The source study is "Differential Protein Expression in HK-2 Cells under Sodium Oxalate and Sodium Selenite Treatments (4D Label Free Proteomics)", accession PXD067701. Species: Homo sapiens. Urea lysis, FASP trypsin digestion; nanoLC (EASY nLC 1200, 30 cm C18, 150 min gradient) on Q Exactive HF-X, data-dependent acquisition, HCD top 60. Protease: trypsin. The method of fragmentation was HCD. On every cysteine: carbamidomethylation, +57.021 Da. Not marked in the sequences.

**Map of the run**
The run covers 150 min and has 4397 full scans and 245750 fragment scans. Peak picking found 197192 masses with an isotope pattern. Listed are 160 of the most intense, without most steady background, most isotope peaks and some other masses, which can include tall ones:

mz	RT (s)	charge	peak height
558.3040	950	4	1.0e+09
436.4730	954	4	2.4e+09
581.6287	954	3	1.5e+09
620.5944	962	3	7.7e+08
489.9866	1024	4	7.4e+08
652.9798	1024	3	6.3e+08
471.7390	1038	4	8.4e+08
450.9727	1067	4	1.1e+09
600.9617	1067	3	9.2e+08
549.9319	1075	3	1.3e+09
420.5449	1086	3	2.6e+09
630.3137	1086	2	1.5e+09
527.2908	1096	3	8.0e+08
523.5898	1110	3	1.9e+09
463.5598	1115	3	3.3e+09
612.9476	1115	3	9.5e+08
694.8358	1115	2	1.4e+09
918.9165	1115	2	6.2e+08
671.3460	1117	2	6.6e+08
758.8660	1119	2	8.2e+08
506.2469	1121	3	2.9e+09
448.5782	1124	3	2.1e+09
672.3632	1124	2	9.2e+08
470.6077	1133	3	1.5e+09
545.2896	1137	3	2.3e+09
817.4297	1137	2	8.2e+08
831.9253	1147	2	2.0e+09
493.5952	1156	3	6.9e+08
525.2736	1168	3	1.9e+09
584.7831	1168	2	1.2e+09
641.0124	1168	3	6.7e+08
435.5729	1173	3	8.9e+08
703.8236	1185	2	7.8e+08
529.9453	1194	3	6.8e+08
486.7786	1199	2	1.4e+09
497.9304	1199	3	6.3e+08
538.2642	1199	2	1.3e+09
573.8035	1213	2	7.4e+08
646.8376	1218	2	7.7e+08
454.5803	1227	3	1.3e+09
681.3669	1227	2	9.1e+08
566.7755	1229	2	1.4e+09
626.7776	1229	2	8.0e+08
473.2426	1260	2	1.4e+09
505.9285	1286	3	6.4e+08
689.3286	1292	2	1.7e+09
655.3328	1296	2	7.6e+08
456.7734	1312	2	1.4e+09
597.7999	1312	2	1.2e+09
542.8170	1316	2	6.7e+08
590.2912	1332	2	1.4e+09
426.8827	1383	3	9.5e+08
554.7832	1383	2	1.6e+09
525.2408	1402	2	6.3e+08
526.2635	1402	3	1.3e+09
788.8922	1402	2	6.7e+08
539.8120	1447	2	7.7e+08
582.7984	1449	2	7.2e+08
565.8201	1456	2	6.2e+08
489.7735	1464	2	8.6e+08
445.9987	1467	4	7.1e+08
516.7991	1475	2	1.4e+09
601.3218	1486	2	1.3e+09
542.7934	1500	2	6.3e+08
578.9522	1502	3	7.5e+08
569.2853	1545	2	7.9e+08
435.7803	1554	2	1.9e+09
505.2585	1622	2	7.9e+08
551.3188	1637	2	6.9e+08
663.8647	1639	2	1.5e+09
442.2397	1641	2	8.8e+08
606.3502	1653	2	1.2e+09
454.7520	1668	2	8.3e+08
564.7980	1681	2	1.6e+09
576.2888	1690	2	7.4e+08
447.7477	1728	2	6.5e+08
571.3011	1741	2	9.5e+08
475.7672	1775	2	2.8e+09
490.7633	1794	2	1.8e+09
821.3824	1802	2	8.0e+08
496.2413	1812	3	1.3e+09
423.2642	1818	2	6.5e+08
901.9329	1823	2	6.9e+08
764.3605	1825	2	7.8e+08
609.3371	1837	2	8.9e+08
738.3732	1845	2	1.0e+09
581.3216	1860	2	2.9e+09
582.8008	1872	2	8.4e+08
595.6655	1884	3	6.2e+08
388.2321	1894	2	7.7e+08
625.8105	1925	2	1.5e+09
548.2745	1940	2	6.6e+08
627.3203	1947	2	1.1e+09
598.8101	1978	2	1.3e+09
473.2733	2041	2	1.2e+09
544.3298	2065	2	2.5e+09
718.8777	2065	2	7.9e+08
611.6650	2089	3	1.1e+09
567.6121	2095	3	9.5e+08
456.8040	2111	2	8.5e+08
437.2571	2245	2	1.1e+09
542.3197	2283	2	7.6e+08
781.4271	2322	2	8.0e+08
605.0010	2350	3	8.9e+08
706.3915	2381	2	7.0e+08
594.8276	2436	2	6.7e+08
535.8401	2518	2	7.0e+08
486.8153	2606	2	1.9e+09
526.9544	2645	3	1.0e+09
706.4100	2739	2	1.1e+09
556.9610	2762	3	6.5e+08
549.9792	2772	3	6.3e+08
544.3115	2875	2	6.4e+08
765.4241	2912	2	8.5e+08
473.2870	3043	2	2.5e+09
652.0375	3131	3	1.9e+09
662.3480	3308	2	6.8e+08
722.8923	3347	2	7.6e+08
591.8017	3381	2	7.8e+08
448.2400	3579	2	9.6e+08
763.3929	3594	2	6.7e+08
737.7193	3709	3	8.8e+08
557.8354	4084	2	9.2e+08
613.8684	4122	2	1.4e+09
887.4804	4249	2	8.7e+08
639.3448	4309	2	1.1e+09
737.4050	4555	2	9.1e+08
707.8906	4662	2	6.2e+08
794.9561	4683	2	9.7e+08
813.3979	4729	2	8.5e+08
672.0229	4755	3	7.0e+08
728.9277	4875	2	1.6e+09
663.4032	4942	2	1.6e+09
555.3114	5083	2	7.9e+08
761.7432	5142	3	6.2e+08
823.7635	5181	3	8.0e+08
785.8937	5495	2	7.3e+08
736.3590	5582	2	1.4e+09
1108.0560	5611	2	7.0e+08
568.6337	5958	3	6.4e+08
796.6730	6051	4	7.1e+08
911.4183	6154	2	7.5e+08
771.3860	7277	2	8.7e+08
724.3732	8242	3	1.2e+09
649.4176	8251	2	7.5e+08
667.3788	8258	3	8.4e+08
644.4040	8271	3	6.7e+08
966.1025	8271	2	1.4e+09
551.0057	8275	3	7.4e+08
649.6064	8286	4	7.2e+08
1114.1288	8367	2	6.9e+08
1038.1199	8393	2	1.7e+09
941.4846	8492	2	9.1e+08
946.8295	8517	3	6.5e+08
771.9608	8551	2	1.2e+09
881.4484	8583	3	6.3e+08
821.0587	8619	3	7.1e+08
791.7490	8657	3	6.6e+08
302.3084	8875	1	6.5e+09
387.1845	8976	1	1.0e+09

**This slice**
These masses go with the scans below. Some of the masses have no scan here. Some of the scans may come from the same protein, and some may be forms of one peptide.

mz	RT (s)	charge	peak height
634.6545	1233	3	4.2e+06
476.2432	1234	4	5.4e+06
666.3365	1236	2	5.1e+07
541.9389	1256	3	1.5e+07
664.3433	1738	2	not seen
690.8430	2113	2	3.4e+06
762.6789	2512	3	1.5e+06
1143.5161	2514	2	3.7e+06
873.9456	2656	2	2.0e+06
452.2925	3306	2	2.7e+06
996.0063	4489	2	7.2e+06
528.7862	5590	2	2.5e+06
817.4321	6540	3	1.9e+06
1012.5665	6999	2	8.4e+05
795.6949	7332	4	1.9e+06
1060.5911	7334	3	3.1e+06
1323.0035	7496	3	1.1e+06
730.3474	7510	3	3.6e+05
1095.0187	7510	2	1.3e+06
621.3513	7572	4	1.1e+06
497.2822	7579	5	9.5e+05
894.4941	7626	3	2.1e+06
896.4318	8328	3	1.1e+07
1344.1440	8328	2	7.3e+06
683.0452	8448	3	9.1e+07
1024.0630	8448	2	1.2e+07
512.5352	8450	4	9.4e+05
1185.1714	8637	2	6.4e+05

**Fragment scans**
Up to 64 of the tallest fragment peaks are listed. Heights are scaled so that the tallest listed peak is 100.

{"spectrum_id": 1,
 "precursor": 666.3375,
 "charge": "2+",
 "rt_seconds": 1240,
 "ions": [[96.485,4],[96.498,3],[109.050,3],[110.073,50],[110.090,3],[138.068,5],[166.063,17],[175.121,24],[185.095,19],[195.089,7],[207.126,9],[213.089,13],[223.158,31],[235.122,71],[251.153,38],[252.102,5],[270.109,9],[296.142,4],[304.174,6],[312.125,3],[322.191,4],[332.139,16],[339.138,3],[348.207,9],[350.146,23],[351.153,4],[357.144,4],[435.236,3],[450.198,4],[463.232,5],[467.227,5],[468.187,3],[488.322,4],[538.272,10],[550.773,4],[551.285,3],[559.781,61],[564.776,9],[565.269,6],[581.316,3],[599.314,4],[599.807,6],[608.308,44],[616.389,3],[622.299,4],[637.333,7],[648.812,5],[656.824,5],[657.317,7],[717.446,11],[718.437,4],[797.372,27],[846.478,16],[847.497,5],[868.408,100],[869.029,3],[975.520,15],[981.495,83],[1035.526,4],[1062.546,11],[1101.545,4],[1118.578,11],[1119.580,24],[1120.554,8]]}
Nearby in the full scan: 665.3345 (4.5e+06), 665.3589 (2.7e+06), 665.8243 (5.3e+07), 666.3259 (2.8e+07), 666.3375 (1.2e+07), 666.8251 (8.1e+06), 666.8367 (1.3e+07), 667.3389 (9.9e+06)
First choice: DPGSEETQTLVR (confident, 99%)
Annotation: 175.12: y1; 185.10: a2; 213.09: b2; 252.10: b3-H2O; 270.11: b3; 339.14: b4-H2O; 357.14: b4; 488.32: y4; 551.29: y10-H2O^2; 599.81: y11-H2O^2; 616.39: y5; 657.32: p-H2O^2; 717.45: y6; 846.48: y7; 975.52: y8; 1062.55: y9; 1101.55: y10-H2O; 1119.58: y10

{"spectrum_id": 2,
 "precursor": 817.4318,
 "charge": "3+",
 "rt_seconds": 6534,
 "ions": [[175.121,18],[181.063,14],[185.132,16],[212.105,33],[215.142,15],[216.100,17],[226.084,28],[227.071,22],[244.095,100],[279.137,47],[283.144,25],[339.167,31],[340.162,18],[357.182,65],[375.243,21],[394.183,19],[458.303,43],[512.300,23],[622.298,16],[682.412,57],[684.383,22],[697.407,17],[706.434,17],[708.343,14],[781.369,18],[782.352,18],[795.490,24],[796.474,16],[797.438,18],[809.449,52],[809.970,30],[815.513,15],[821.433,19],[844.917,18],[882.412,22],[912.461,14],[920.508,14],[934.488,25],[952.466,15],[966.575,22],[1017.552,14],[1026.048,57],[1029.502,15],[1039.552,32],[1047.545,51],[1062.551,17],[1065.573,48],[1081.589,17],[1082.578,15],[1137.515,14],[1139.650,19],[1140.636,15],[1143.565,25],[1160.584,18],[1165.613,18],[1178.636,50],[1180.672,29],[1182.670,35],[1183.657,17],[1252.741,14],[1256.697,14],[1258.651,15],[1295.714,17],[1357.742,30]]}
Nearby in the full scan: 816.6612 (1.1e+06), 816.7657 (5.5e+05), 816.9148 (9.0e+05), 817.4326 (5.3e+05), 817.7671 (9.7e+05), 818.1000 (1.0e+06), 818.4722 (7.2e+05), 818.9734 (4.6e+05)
First choice: no reliable match

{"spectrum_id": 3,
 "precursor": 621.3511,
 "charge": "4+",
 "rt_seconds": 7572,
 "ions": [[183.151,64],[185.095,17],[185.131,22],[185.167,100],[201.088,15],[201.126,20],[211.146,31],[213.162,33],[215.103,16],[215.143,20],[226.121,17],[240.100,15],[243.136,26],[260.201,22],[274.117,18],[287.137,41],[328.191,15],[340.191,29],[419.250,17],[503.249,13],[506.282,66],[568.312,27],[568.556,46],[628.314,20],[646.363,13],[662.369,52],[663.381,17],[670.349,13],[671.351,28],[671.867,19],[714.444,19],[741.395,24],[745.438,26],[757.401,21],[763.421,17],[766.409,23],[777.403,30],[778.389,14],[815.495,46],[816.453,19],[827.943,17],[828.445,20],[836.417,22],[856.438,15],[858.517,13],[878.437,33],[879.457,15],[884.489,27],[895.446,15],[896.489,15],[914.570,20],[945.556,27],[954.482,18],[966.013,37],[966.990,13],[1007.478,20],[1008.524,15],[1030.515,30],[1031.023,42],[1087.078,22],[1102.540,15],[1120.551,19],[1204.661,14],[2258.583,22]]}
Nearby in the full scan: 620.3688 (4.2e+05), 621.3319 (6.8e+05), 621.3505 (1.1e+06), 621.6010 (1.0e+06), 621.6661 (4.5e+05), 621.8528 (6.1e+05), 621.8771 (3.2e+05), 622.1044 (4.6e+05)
First choice: VIPLEYLEAIHHLHEEWLIK (confident, 99%)
Annotation: 185.17: a2; 213.16: b2; 260.20: y2; 340.19: PLE internal; 503.25: PLEY internal; 671.35: y10^2; 757.40: y18^3; 763.42: y12^2; 827.94: y13^2; 828.45: y13^2+i; 884.49: y14^2; 966.01: y15^2; 1030.52: y16^2; 1031.02: y16^2+i; 1087.08: y17^2; 1204.66: y9

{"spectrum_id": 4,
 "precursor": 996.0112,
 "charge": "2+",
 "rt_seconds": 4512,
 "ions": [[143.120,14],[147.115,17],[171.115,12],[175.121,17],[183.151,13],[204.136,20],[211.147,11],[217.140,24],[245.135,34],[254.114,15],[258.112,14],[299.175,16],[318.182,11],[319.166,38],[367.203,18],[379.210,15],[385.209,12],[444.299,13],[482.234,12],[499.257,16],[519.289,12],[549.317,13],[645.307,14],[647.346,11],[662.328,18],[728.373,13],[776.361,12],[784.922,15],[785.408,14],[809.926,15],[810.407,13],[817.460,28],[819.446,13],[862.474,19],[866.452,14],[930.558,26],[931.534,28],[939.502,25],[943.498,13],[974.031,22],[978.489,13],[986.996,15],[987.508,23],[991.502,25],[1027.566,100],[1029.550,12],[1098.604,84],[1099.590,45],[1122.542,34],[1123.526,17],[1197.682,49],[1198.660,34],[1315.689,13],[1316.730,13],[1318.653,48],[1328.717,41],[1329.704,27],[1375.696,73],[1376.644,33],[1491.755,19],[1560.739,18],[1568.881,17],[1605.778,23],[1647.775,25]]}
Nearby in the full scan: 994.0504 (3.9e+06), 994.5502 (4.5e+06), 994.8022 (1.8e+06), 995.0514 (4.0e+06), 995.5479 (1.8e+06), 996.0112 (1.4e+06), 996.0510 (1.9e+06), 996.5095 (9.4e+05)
First choice: MLVSGQGPVMENAQGLGFR (confident, 99%)
Annotation: 175.12: y1; 217.14: a2; 245.14: b2; 299.18: QGL internal; 318.18: LGF internal; 379.21: y3; 549.32: y5; 862.47: y8; 987.00: p-H2O^2; 991.50: y9; 1122.54: y10; 1318.65: y12; 1375.70: y13; 1560.74: y15; 1647.78: y16

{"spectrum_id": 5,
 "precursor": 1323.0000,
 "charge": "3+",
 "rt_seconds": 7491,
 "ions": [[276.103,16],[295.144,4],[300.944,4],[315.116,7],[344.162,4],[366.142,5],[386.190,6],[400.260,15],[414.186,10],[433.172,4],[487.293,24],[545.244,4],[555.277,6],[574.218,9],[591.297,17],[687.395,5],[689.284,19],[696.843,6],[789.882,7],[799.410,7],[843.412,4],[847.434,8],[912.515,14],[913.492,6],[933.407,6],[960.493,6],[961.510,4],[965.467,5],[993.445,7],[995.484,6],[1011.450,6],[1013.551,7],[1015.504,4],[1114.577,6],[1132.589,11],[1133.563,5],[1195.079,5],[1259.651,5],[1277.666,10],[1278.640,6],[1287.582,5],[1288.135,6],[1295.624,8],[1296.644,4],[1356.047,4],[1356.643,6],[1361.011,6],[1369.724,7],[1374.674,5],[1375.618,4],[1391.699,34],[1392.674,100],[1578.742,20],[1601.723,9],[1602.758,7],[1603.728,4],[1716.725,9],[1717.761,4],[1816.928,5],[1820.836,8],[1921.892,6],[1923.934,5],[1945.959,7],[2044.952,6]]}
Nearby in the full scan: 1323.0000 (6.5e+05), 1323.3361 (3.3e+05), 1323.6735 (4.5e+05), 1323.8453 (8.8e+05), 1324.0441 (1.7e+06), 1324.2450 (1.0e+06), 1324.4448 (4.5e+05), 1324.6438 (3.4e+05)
First choice: VFSVGTHAITTYNPNTLEVTNQWPYGDICSISPVGK at M+1 (possible, 45%); VFSVGTHAITTYNPNTLEVTN[+0.9840]QWPYGDICSISPVGK (unlikely, 20%); VFSVGTHAITTYNPN[+0.9840]TLEVTNQWPYGDICSISPVGK (unlikely, 10%); VFSVGTHAITTYNPNTLEVTNQ[+0.9840]WPYGDICSISPVGK (unlikely, 5%)
Annotation (first sequence): 400.26: y4; 433.17: PYGD internal; 487.29: y5; 555.28: PNTLE internal; 687.40: y7; 696.84: y13^2; 789.88: y14^2; 799.41: b8; 843.41: b16-H2O^2; 847.43: y8; 1013.55: b10; 1114.58: b11; 1132.59: y11; 1259.65: b12-H2O; 1277.67: b12; 1278.64: b23-H2O^2; 1288.14: y23^2; 1295.62: y12; 1374.67: b13-NH3; 1391.70: b13; 1392.67: y13; 1578.74: y14; 1816.93: b17; 1820.84: y16; 1921.89: y17; 1945.96: b18

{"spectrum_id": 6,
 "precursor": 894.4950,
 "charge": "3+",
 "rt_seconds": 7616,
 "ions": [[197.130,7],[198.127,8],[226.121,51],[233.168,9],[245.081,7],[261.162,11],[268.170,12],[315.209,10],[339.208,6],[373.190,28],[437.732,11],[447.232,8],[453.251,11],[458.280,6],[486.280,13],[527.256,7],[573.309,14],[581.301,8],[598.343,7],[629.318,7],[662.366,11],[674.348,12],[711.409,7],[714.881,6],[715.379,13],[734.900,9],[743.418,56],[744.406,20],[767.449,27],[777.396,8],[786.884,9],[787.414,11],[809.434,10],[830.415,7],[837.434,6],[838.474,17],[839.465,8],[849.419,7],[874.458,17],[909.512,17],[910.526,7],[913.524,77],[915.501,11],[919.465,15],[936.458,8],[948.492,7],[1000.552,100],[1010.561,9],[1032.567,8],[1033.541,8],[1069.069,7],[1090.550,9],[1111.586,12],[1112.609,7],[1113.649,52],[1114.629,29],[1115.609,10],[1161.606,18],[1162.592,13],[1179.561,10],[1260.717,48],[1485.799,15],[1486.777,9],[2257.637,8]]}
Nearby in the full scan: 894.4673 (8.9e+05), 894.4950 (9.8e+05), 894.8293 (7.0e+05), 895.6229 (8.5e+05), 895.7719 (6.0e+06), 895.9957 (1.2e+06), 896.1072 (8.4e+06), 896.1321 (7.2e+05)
First choice: FLADPSAFVAAAPVAAATTAAPAAAAAPAK (probable, 90%)
Annotation: 233.17: a2; 261.16: b2; 315.21: y3; 447.23: b4; 767.45: y9; 838.47: y10; 849.42: b8; 909.51: y11; 948.49: b9; 1010.56: y12; 1090.55: b11; 1161.61: b12

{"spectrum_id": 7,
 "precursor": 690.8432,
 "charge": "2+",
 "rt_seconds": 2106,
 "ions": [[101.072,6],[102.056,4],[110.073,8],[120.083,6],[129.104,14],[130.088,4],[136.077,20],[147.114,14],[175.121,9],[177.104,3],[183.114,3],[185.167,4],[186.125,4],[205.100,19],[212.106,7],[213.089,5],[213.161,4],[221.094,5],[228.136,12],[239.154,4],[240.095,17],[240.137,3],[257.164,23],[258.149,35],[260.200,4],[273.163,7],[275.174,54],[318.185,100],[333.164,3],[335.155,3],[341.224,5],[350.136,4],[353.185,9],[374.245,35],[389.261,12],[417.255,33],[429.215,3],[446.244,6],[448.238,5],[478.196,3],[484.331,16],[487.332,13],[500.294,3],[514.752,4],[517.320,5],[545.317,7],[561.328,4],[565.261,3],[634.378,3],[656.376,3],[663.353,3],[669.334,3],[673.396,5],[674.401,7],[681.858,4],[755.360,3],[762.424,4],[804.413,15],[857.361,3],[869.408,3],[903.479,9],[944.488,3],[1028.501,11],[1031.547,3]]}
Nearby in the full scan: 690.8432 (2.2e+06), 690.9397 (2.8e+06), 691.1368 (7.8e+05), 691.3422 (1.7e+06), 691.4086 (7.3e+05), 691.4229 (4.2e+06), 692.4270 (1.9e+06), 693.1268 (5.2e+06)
First choice: YGEQVNEILCR (probable, 90%)
Annotation: 101.07: imm. Q; 102.06: imm. E; 136.08: imm. Y; 175.12: y1; 221.09: b2; 335.16: y2; 350.14: b3; 448.24: y3; 478.20: b4; 561.33: y4; 804.41: y6; 903.48: y7; 1028.50: b9-H2O; 1031.55: y8

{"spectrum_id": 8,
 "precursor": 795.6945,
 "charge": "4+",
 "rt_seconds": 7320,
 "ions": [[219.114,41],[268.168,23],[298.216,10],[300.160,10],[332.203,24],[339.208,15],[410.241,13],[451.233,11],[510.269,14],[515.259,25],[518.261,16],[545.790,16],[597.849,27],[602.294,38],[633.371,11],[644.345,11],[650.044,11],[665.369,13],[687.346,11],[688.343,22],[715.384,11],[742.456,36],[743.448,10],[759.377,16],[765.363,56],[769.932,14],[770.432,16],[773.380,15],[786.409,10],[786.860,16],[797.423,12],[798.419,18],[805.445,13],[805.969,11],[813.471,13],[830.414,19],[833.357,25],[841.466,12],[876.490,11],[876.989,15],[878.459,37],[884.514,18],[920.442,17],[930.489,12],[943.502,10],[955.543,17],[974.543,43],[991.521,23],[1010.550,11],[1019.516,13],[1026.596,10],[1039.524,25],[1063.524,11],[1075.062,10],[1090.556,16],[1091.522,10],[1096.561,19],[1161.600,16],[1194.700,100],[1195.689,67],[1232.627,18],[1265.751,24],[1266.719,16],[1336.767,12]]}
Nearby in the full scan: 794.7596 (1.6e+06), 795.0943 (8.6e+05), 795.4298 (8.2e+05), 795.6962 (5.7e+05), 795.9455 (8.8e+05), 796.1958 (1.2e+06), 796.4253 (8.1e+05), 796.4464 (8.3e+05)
First choice: AFLADPSAFVAAAPVAAATTAAPAAAAAPAKVEAK (confident, 99%)
Annotation: 219.11: b2; 268.17: APV internal; 332.20: b3; 410.24: PVAAA internal; 518.26: b5; 597.85: y13^2; 633.37: y14^2; 650.04: y22^3; 742.46: y7; 769.93: y17^2; 770.43: y17^2+i; 773.38: b8; 805.45: y18^2; 813.47: y8; 876.49: y20^2; 876.99: y20^2+i; 884.51: y9; 920.44: b9; 955.54: y10; 974.54: y22^2; 991.52: a10; 1019.52: b10; 1026.60: y11; 1090.56: b11; 1161.60: b12; 1194.70: y13; 1232.63: b13; 1336.77: y15

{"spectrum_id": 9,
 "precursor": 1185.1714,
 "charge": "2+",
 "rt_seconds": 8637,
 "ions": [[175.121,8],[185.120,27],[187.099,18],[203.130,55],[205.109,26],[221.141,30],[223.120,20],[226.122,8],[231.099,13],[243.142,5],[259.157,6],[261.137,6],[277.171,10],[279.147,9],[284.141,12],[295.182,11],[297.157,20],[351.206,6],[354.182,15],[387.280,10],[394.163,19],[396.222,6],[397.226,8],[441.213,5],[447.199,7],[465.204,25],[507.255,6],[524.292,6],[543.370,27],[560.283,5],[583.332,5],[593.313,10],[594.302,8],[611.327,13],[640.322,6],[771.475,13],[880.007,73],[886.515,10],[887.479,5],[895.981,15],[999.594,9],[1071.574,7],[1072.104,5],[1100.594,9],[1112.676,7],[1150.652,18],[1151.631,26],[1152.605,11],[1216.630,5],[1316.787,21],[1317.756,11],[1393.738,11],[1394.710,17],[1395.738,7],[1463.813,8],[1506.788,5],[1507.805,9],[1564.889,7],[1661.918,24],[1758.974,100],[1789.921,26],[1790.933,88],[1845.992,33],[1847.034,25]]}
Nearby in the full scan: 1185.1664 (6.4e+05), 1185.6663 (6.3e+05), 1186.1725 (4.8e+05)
First choice: AVGPAQSPPTFGFLLDIDGVLVR (probable, 90%)
Annotation: 175.12: y1; 226.12: GPA internal; 297.16: PAQ internal; 354.18: GPAQ internal; 387.28: y3; 396.22: b5; 507.26: b6-NH3; 524.29: b6; 543.37: y5; 593.31: b7-H2O; 594.30: b7-NH3; 611.33: b7; 771.48: y7; 880.01: y16^2; 886.52: y8; 999.59: y9; 1071.57: y20^2; 1112.68: y10; 1316.79: y12; 1463.81: y13; 1564.89: y14; 1661.92: y15; 1758.97: y16; 1845.99: y17

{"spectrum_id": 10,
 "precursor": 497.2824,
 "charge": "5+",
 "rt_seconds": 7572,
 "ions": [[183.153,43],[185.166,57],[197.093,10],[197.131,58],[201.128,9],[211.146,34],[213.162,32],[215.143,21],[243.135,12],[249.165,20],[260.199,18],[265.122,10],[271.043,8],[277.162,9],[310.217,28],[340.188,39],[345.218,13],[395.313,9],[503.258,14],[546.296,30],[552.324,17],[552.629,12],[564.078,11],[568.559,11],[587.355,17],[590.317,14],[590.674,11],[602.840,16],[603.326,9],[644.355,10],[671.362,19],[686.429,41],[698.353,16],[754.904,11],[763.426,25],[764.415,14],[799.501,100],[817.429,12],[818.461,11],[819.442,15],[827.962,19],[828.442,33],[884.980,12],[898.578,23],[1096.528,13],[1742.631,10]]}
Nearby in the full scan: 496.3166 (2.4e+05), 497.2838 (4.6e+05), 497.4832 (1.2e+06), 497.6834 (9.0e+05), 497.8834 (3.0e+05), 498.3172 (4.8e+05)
Same neutral mass as scan 3, at another charge and at about the same time. The peaks in common include scan 3's b2, y2, y10^2 and y12^2.
First choice: VIPLEYLEAIHHLHEEWLIK (probable, 90%)
Annotation: 185.17: a2; 213.16: b2; 260.20: y2; 310.22: b3; 340.19: PLE internal; 503.26: PLEY internal; 602.84: y9^2; 644.36: y15^3; 671.36: y10^2; 754.90: y12-NH3^2; 763.43: y12^2; 819.44: y13-NH3^2

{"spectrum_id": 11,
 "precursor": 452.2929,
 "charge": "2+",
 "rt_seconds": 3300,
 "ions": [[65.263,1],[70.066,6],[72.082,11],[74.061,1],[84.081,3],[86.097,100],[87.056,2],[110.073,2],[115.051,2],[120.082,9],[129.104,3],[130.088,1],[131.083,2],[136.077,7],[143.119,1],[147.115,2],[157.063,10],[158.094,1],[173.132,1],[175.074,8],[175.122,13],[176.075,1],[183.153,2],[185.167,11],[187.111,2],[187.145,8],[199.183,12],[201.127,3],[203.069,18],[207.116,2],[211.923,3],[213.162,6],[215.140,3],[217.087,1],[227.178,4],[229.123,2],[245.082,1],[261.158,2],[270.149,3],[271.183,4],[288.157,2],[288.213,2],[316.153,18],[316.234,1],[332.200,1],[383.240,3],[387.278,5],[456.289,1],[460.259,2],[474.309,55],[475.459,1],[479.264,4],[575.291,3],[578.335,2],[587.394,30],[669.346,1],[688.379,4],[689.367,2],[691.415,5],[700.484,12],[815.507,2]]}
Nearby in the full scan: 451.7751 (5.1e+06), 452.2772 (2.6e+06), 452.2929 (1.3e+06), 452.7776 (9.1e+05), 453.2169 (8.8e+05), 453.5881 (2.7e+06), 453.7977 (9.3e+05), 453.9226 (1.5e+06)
First choice: VLLVFANK (likely, 75%)
Annotation: 72.08: imm. V; 84.08: imm. K-NH3; 86.10: imm. L/I; 87.06: imm. N; 120.08: imm. F; 129.10: y1-H2O; 130.09: y1-NH3; 147.12: y1; 185.17: a2; 213.16: b2; 261.16: y2; 332.20: y3; 479.26: y4; 578.34: y5; 691.42: y6

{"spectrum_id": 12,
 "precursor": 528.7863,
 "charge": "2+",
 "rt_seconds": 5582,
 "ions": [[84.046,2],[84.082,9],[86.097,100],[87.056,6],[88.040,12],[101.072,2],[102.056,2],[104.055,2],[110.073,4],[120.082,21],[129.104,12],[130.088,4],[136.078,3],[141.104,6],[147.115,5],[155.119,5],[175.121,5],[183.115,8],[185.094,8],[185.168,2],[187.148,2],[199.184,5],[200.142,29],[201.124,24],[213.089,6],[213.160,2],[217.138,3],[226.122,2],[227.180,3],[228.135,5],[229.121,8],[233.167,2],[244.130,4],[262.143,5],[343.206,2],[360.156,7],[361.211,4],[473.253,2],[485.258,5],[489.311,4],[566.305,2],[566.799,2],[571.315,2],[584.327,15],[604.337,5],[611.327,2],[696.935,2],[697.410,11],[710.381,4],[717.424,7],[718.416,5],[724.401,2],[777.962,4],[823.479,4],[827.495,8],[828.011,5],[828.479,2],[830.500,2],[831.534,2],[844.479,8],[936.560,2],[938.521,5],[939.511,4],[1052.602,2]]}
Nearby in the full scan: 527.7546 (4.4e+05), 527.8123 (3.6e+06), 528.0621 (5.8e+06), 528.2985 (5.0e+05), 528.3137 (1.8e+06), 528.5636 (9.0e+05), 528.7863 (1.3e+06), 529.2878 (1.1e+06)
First choice: DPFLVFYR (confident, 98%)
Annotation: 86.10: imm. L/I; 88.04: a1; 120.08: imm. F; 136.08: imm. Y; 175.12: y1; 185.09: a2; 185.17: LV-CO internal; 213.09: b2; 213.16: LV internal; 360.16: b3; 485.26: y3; 584.33: y4; 697.41: y5; 844.48: y6

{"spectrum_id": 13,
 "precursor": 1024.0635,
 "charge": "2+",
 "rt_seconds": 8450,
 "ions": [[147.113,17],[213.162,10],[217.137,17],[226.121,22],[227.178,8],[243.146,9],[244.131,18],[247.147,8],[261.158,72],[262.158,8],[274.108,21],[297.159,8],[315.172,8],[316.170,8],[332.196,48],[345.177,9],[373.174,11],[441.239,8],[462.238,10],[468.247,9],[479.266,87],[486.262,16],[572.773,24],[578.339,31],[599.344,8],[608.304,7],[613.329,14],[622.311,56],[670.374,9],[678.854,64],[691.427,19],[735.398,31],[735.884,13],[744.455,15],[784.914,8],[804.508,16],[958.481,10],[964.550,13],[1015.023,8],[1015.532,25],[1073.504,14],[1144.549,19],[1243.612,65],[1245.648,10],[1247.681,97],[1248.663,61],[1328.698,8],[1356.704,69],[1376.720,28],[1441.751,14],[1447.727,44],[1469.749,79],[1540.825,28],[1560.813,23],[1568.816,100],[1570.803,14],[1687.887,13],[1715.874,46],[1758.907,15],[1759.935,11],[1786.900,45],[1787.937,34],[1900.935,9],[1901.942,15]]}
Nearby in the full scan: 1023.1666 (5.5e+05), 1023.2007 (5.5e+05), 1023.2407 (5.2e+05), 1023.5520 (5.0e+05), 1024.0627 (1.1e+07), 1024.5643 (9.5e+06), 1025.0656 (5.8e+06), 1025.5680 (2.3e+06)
First choice: MLAEDELRDAVLLVFANK (confident, 99%)
Annotation: 147.11: y1; 213.16: VL internal; 217.14: a2; 227.18: LL internal; 243.15: y2-H2O; 244.13: y2-NH3; 247.15: VF internal; 261.16: y2; 315.17: y3-NH3; 316.17: b3; 332.20: y3; 462.24: y4-NH3; 479.27: y4; 572.77: b10^2; 578.34: y5; 622.31: b11^2; 678.85: b12^2; 691.43: y6; 735.40: b13^2; 744.46: y13^2; 784.91: b14^2; 804.51: y7; 958.48: b8; 1015.53: p-NH3^2; 1073.50: b9; 1144.55: b10; 1243.61: b11; 1328.70: a12; 1356.70: b12; 1469.75: b13; 1568.82: b14; 1715.87: b15

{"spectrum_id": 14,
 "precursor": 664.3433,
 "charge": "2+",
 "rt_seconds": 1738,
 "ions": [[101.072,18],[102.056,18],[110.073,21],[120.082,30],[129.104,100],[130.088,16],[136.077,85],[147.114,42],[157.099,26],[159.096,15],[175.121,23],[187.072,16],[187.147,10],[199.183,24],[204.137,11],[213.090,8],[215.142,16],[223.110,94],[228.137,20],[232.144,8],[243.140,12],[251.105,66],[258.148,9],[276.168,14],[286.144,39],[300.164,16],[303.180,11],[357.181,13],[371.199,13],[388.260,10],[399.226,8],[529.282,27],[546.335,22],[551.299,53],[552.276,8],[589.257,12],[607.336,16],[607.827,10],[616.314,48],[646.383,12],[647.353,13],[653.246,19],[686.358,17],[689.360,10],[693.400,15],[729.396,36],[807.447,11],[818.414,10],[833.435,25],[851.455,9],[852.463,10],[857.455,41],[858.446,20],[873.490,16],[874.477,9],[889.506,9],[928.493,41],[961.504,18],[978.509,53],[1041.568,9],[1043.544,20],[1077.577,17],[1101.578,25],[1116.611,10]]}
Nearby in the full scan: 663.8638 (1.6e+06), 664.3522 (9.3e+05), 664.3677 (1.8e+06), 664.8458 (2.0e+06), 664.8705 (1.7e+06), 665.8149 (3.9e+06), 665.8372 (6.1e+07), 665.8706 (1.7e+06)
First choice: SYVGNNFGTGALK (confident, 99%)
Annotation: 120.08: imm. F; 129.10: y1-H2O; 130.09: y1-NH3; 136.08: imm. Y; 147.11: y1; 223.11: a2; 251.11: b2; 388.26: y4; 546.34: y6; 693.40: y7; 807.45: y8; 978.51: y10; 1077.58: y11

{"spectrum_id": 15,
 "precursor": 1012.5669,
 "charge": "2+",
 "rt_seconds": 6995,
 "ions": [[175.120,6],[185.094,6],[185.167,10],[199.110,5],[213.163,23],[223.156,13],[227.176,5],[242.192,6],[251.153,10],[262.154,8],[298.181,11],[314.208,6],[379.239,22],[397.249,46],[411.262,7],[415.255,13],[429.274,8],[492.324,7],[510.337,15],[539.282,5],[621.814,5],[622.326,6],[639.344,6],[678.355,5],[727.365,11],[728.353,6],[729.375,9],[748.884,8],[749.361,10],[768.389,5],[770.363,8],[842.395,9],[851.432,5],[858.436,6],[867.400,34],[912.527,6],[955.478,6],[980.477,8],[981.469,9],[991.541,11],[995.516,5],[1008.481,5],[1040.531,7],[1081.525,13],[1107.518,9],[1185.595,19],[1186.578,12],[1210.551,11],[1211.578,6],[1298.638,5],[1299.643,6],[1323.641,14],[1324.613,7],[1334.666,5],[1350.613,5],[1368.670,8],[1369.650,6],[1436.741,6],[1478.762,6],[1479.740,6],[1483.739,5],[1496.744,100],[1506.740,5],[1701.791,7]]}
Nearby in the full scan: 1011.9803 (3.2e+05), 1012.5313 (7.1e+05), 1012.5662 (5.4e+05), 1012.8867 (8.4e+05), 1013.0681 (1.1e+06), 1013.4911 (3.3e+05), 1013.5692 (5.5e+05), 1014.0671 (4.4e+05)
First choice: IVTTIPTIGFNVETVEYK (probable, 90%)
Annotation: 185.17: a2; 213.16: b2; 314.21: b3; 397.25: b4-H2O; 415.26: b4; 510.34: b5-H2O; 639.34: y5; 748.88: y13^2; 768.39: y6; 1185.60: y10; 1298.64: y11; 1299.64: y11+i; 1478.76: y13-H2O; 1479.74: y13-NH3; 1496.74: y13

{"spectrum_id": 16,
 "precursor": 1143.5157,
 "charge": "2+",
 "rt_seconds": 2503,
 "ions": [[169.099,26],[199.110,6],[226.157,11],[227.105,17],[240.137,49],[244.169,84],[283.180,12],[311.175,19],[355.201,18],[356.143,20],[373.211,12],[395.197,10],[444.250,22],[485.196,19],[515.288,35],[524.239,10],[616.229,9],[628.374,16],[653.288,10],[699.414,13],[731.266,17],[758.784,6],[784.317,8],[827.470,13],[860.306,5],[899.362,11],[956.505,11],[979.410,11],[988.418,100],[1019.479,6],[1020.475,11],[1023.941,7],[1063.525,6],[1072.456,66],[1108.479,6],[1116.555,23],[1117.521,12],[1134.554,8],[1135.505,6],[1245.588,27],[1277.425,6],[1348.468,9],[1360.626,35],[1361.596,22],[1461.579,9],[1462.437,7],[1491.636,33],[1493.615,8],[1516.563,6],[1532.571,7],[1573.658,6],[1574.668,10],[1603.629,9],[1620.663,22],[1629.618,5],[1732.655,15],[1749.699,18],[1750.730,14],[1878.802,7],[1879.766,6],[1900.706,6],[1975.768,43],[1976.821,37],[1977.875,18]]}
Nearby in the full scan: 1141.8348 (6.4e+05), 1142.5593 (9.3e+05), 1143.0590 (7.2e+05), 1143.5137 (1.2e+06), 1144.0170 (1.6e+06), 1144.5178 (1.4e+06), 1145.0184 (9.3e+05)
First choice: AAPAPEEEMDECEQALAAEPK (confident, 99%)
Annotation: 169.10: AP internal; 199.11: PE-CO internal; 226.16: y2-H2O; 227.11: PE internal; 240.14: b3; 244.17: y2; 283.18: a4; 311.18: b4; 355.20: y3-H2O; 373.21: y3; 395.20: PAPE internal; 444.25: y4; 485.20: PEEE internal; 515.29: y5; 524.24: PAPEE internal; 628.37: y6; 653.29: PAPEEE internal; 699.41: y7; 731.27: PEEEMD internal; 827.47: y8; 956.51: y9; 979.41: y17-H2O^2; 988.42: y17^2; 1023.94: y18^2; 1072.46: y19^2; 1116.56: y10; 1245.59: y11; 1360.63: y12; 1491.64: y13; 1620.66: y14; 1749.70: y15; 1878.80: y16

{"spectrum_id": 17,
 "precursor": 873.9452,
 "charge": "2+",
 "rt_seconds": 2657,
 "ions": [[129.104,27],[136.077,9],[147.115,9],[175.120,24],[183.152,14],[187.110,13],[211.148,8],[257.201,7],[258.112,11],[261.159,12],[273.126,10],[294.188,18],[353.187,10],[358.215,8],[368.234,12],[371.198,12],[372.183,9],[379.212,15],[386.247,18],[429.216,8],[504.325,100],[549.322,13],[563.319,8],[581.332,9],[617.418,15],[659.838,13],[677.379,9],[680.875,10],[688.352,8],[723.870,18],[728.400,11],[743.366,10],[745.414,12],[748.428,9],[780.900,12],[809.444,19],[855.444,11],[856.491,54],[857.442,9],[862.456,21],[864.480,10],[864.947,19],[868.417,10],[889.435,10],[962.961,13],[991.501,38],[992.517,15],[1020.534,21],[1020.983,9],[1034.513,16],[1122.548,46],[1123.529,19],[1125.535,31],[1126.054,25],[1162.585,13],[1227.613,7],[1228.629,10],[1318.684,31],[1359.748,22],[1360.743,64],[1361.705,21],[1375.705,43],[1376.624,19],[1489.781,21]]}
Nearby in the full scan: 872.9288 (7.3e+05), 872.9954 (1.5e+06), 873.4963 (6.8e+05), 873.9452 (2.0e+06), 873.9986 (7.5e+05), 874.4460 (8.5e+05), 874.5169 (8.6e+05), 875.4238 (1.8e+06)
Relative to scan 4, this peptide measures about 244.13 Da lighter. The peaks in common include scan 4's y1, y3, y5, y8, y9, y10 and y13.
First choice: VSGQGPVMENAQGLGFR (confident, 99%)
Annotation: 175.12: y1; 187.11: b2; 372.18: b4; 379.21: y3; 429.22: b5; 549.32: y5; 659.84: y12^2; 677.38: y6; 688.35: y13^2; 743.37: y14-H2O^2; 748.43: y7; 780.90: y15^2; 862.46: y8; 864.95: p-H2O^2; 991.50: y9; 1122.55: y10; 1318.68: y12; 1375.71: y13

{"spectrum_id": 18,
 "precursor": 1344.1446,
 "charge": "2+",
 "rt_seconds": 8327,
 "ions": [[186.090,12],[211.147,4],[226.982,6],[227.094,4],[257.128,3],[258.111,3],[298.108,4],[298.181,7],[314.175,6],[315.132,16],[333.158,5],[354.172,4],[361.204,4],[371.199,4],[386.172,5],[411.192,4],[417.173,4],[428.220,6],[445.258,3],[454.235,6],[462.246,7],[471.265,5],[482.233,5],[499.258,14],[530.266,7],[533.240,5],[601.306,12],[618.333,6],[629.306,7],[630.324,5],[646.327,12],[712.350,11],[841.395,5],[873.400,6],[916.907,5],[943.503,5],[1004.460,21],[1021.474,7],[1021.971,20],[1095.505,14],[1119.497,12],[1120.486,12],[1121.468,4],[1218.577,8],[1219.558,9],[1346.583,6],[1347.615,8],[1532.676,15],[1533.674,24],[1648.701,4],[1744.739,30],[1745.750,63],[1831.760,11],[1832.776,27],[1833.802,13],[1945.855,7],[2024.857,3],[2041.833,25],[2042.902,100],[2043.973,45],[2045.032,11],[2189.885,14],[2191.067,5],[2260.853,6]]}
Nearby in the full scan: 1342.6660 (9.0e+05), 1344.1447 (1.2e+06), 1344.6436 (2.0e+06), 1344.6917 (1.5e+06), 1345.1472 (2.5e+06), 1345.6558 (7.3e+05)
First choice: GQELAFPLSPDWQVDYESYTWR (confident, 99%)
Annotation: 186.09: b2; 298.11: b3-NH3; 298.18: PLS internal; 314.18: ELA internal; 315.13: b3; 361.20: y2; 371.20: QEL internal; 411.19: b4-NH3; 428.22: b4; 462.25: y3; 471.27: a5; 482.23: b5-NH3; 499.26: b5; 618.33: a6; 629.31: b6-NH3; 646.33: b6; 712.35: y5; 841.40: y6; 943.50: b9; 1004.46: y7; 1021.47: y16^2; 1119.50: y8; 1218.58: y9; 1532.68: y11; 1533.67: y11+i

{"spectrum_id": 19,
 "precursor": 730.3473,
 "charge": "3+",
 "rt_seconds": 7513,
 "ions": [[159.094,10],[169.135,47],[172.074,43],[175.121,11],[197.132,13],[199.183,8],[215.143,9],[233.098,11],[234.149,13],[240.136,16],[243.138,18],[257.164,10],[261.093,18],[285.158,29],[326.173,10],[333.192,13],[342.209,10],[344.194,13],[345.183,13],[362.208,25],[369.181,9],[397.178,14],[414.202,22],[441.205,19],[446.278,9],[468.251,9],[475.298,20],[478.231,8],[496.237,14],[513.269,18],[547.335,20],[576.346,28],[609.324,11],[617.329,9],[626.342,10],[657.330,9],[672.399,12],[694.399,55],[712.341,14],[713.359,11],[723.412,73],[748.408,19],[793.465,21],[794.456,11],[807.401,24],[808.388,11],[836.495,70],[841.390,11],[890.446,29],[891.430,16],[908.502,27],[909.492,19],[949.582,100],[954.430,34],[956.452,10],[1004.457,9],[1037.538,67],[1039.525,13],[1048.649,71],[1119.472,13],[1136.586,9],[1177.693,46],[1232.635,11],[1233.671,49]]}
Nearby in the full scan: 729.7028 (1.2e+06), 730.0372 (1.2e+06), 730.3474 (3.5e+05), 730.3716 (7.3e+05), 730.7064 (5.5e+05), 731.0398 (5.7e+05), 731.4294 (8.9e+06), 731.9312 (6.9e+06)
Compared with scan 18, the neutral mass is about 498.25 Da lighter. The peaks in common include scan 18's y5, y6, y7 and y8.
First choice: FPLSPDWQVDYESYTWR (probable, 85%)
Annotation: 159.09: imm. W; 175.12: y1; 657.33: b6; 712.34: y5; 841.39: y6; 954.43: b8-NH3; 1004.46: y7; 1119.47: y8

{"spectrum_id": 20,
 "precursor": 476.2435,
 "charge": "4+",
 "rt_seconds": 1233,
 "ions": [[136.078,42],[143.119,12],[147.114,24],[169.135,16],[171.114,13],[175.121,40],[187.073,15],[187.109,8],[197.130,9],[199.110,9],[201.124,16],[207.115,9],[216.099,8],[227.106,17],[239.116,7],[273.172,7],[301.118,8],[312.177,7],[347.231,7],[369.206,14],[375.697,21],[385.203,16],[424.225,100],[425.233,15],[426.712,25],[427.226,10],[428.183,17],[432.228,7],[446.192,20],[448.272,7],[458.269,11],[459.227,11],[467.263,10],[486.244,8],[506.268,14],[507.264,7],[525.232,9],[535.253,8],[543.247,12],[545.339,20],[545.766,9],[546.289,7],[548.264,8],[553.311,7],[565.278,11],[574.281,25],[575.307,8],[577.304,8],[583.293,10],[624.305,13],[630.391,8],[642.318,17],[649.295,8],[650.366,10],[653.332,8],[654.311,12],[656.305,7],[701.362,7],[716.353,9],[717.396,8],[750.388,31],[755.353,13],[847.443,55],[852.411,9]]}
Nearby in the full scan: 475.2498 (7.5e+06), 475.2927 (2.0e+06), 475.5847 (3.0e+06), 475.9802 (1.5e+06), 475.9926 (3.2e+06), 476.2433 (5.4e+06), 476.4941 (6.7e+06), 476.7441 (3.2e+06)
First choice: QSTEPVLGGGEPPFHGHR (confident, 99%)
Annotation: 143.12: LG-CO internal; 169.14: PV-CO internal; 171.11: LG internal; 175.12: y1; 187.07: GE internal; 197.13: PV internal; 199.11: EP-CO internal; 216.10: b2; 227.11: EP internal; 301.12: GGGE internal; 312.18: y2; 369.21: y3; 375.70: y6^2; 424.23: y7^2; 427.23: TEPV internal; 428.18: b4-H2O; 446.19: b4; 506.27: y4; 525.23: b5-H2O; 543.25: b5; 545.77: y10^2; 565.28: y11-H2O^2; 574.28: y11^2; 624.31: b6-H2O; 642.32: b6; 653.33: y5; 750.39: y6; 847.44: y7; 852.41: b9-NH3

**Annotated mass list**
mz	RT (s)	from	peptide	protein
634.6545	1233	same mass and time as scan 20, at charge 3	QSTEPVLGGGEPPFHGHR	HDHD5
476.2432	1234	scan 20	QSTEPVLGGGEPPFHGHR	HDHD5
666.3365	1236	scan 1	DPGSEETQTLVR	EEF1G
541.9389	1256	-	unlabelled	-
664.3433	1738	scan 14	SYVGNNFGTGALK	POLR1E
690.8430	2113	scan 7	YGEQVNEILCR	DNAJC13
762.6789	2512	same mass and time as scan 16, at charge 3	AAPAPEEEMDECEQALAAEPK	EEF1G
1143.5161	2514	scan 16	AAPAPEEEMDECEQALAAEPK	EEF1G
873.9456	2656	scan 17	VSGQGPVMENAQGLGFR	HDHD5
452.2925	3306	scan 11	VLLVFANK (uncertain)	ARF1 (or a close relative), if the peptide is right
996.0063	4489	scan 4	MLVSGQGPVMENAQGLGFR	HDHD5
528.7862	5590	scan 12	DPFLVFYR	CPNE8 (or a close relative)
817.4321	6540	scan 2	unlabelled	-
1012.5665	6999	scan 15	IVTTIPTIGFNVETVEYK	ARF1 (or a close relative)
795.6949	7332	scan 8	AFLADPSAFVAAAPVAAATTAAPAAAAAPAKVEAK	RPLP0
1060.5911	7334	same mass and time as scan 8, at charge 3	AFLADPSAFVAAAPVAAATTAAPAAAAAPAKVEAK	RPLP0
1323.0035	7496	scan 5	VFSVGTHAITTYNPNTLEVTNQWPYGDICSISPVGK at M+1 (modification uncertain)	DNAJC13
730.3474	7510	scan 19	FPLSPDWQVDYESYTWR	EEF1G
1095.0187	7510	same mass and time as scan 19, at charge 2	FPLSPDWQVDYESYTWR	EEF1G
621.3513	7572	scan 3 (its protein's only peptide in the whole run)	VIPLEYLEAIHHLHEEWLIK	TK2 (rests on one peptide)
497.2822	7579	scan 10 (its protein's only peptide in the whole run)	VIPLEYLEAIHHLHEEWLIK	TK2 (rests on one peptide)
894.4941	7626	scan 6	FLADPSAFVAAAPVAAATTAAPAAAAAPAK	RPLP0
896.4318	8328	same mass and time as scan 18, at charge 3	GQELAFPLSPDWQVDYESYTWR	EEF1G
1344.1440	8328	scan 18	GQELAFPLSPDWQVDYESYTWR	EEF1G
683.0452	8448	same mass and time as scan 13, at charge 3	MLAEDELRDAVLLVFANK	ARF1 (or a close relative)
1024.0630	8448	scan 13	MLAEDELRDAVLLVFANK	ARF1 (or a close relative)
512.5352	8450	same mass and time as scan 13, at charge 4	MLAEDELRDAVLLVFANK	ARF1 (or a close relative)
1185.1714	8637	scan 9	AVGPAQSPPTFGFLLDIDGVLVR	HDHD5

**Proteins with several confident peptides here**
- Scans 1, 16, 18 and 19: 4 peptides of Elongation factor 1-gamma (EEF1G, P26641). These scans cover residues 255-275, 379-400 and 403-414 of its 437 residues.
- Scans 4, 9, 17 and 20: 4 peptides of Haloacid dehalogenase-like hydrolase domain-containing 5 (HDHD5, Q9BXW7). These scans cover residues 37-59, 134-152 and 372-389 of its 423 residues.
- Scans 5 and 7: 2 peptides of DnaJ homolog subfamily C member 13 (DNAJC13, O75165). These scans cover residues 27-62 and 2172-2182 of its 2243 residues.
- Scans 6 and 8: 2 peptides of Large ribosomal subunit protein uL10 (RPLP0, P05388). These scans cover residues 267-301 of its 317 residues.
- Scans 13 and 15: 2 peptides of ADP-ribosylation factor 1 (ARF1, P84077). These scans cover residues 42-59 and 110-127 of its 181 residues. Each could also come from a close relative. Scan 11 may belong here too.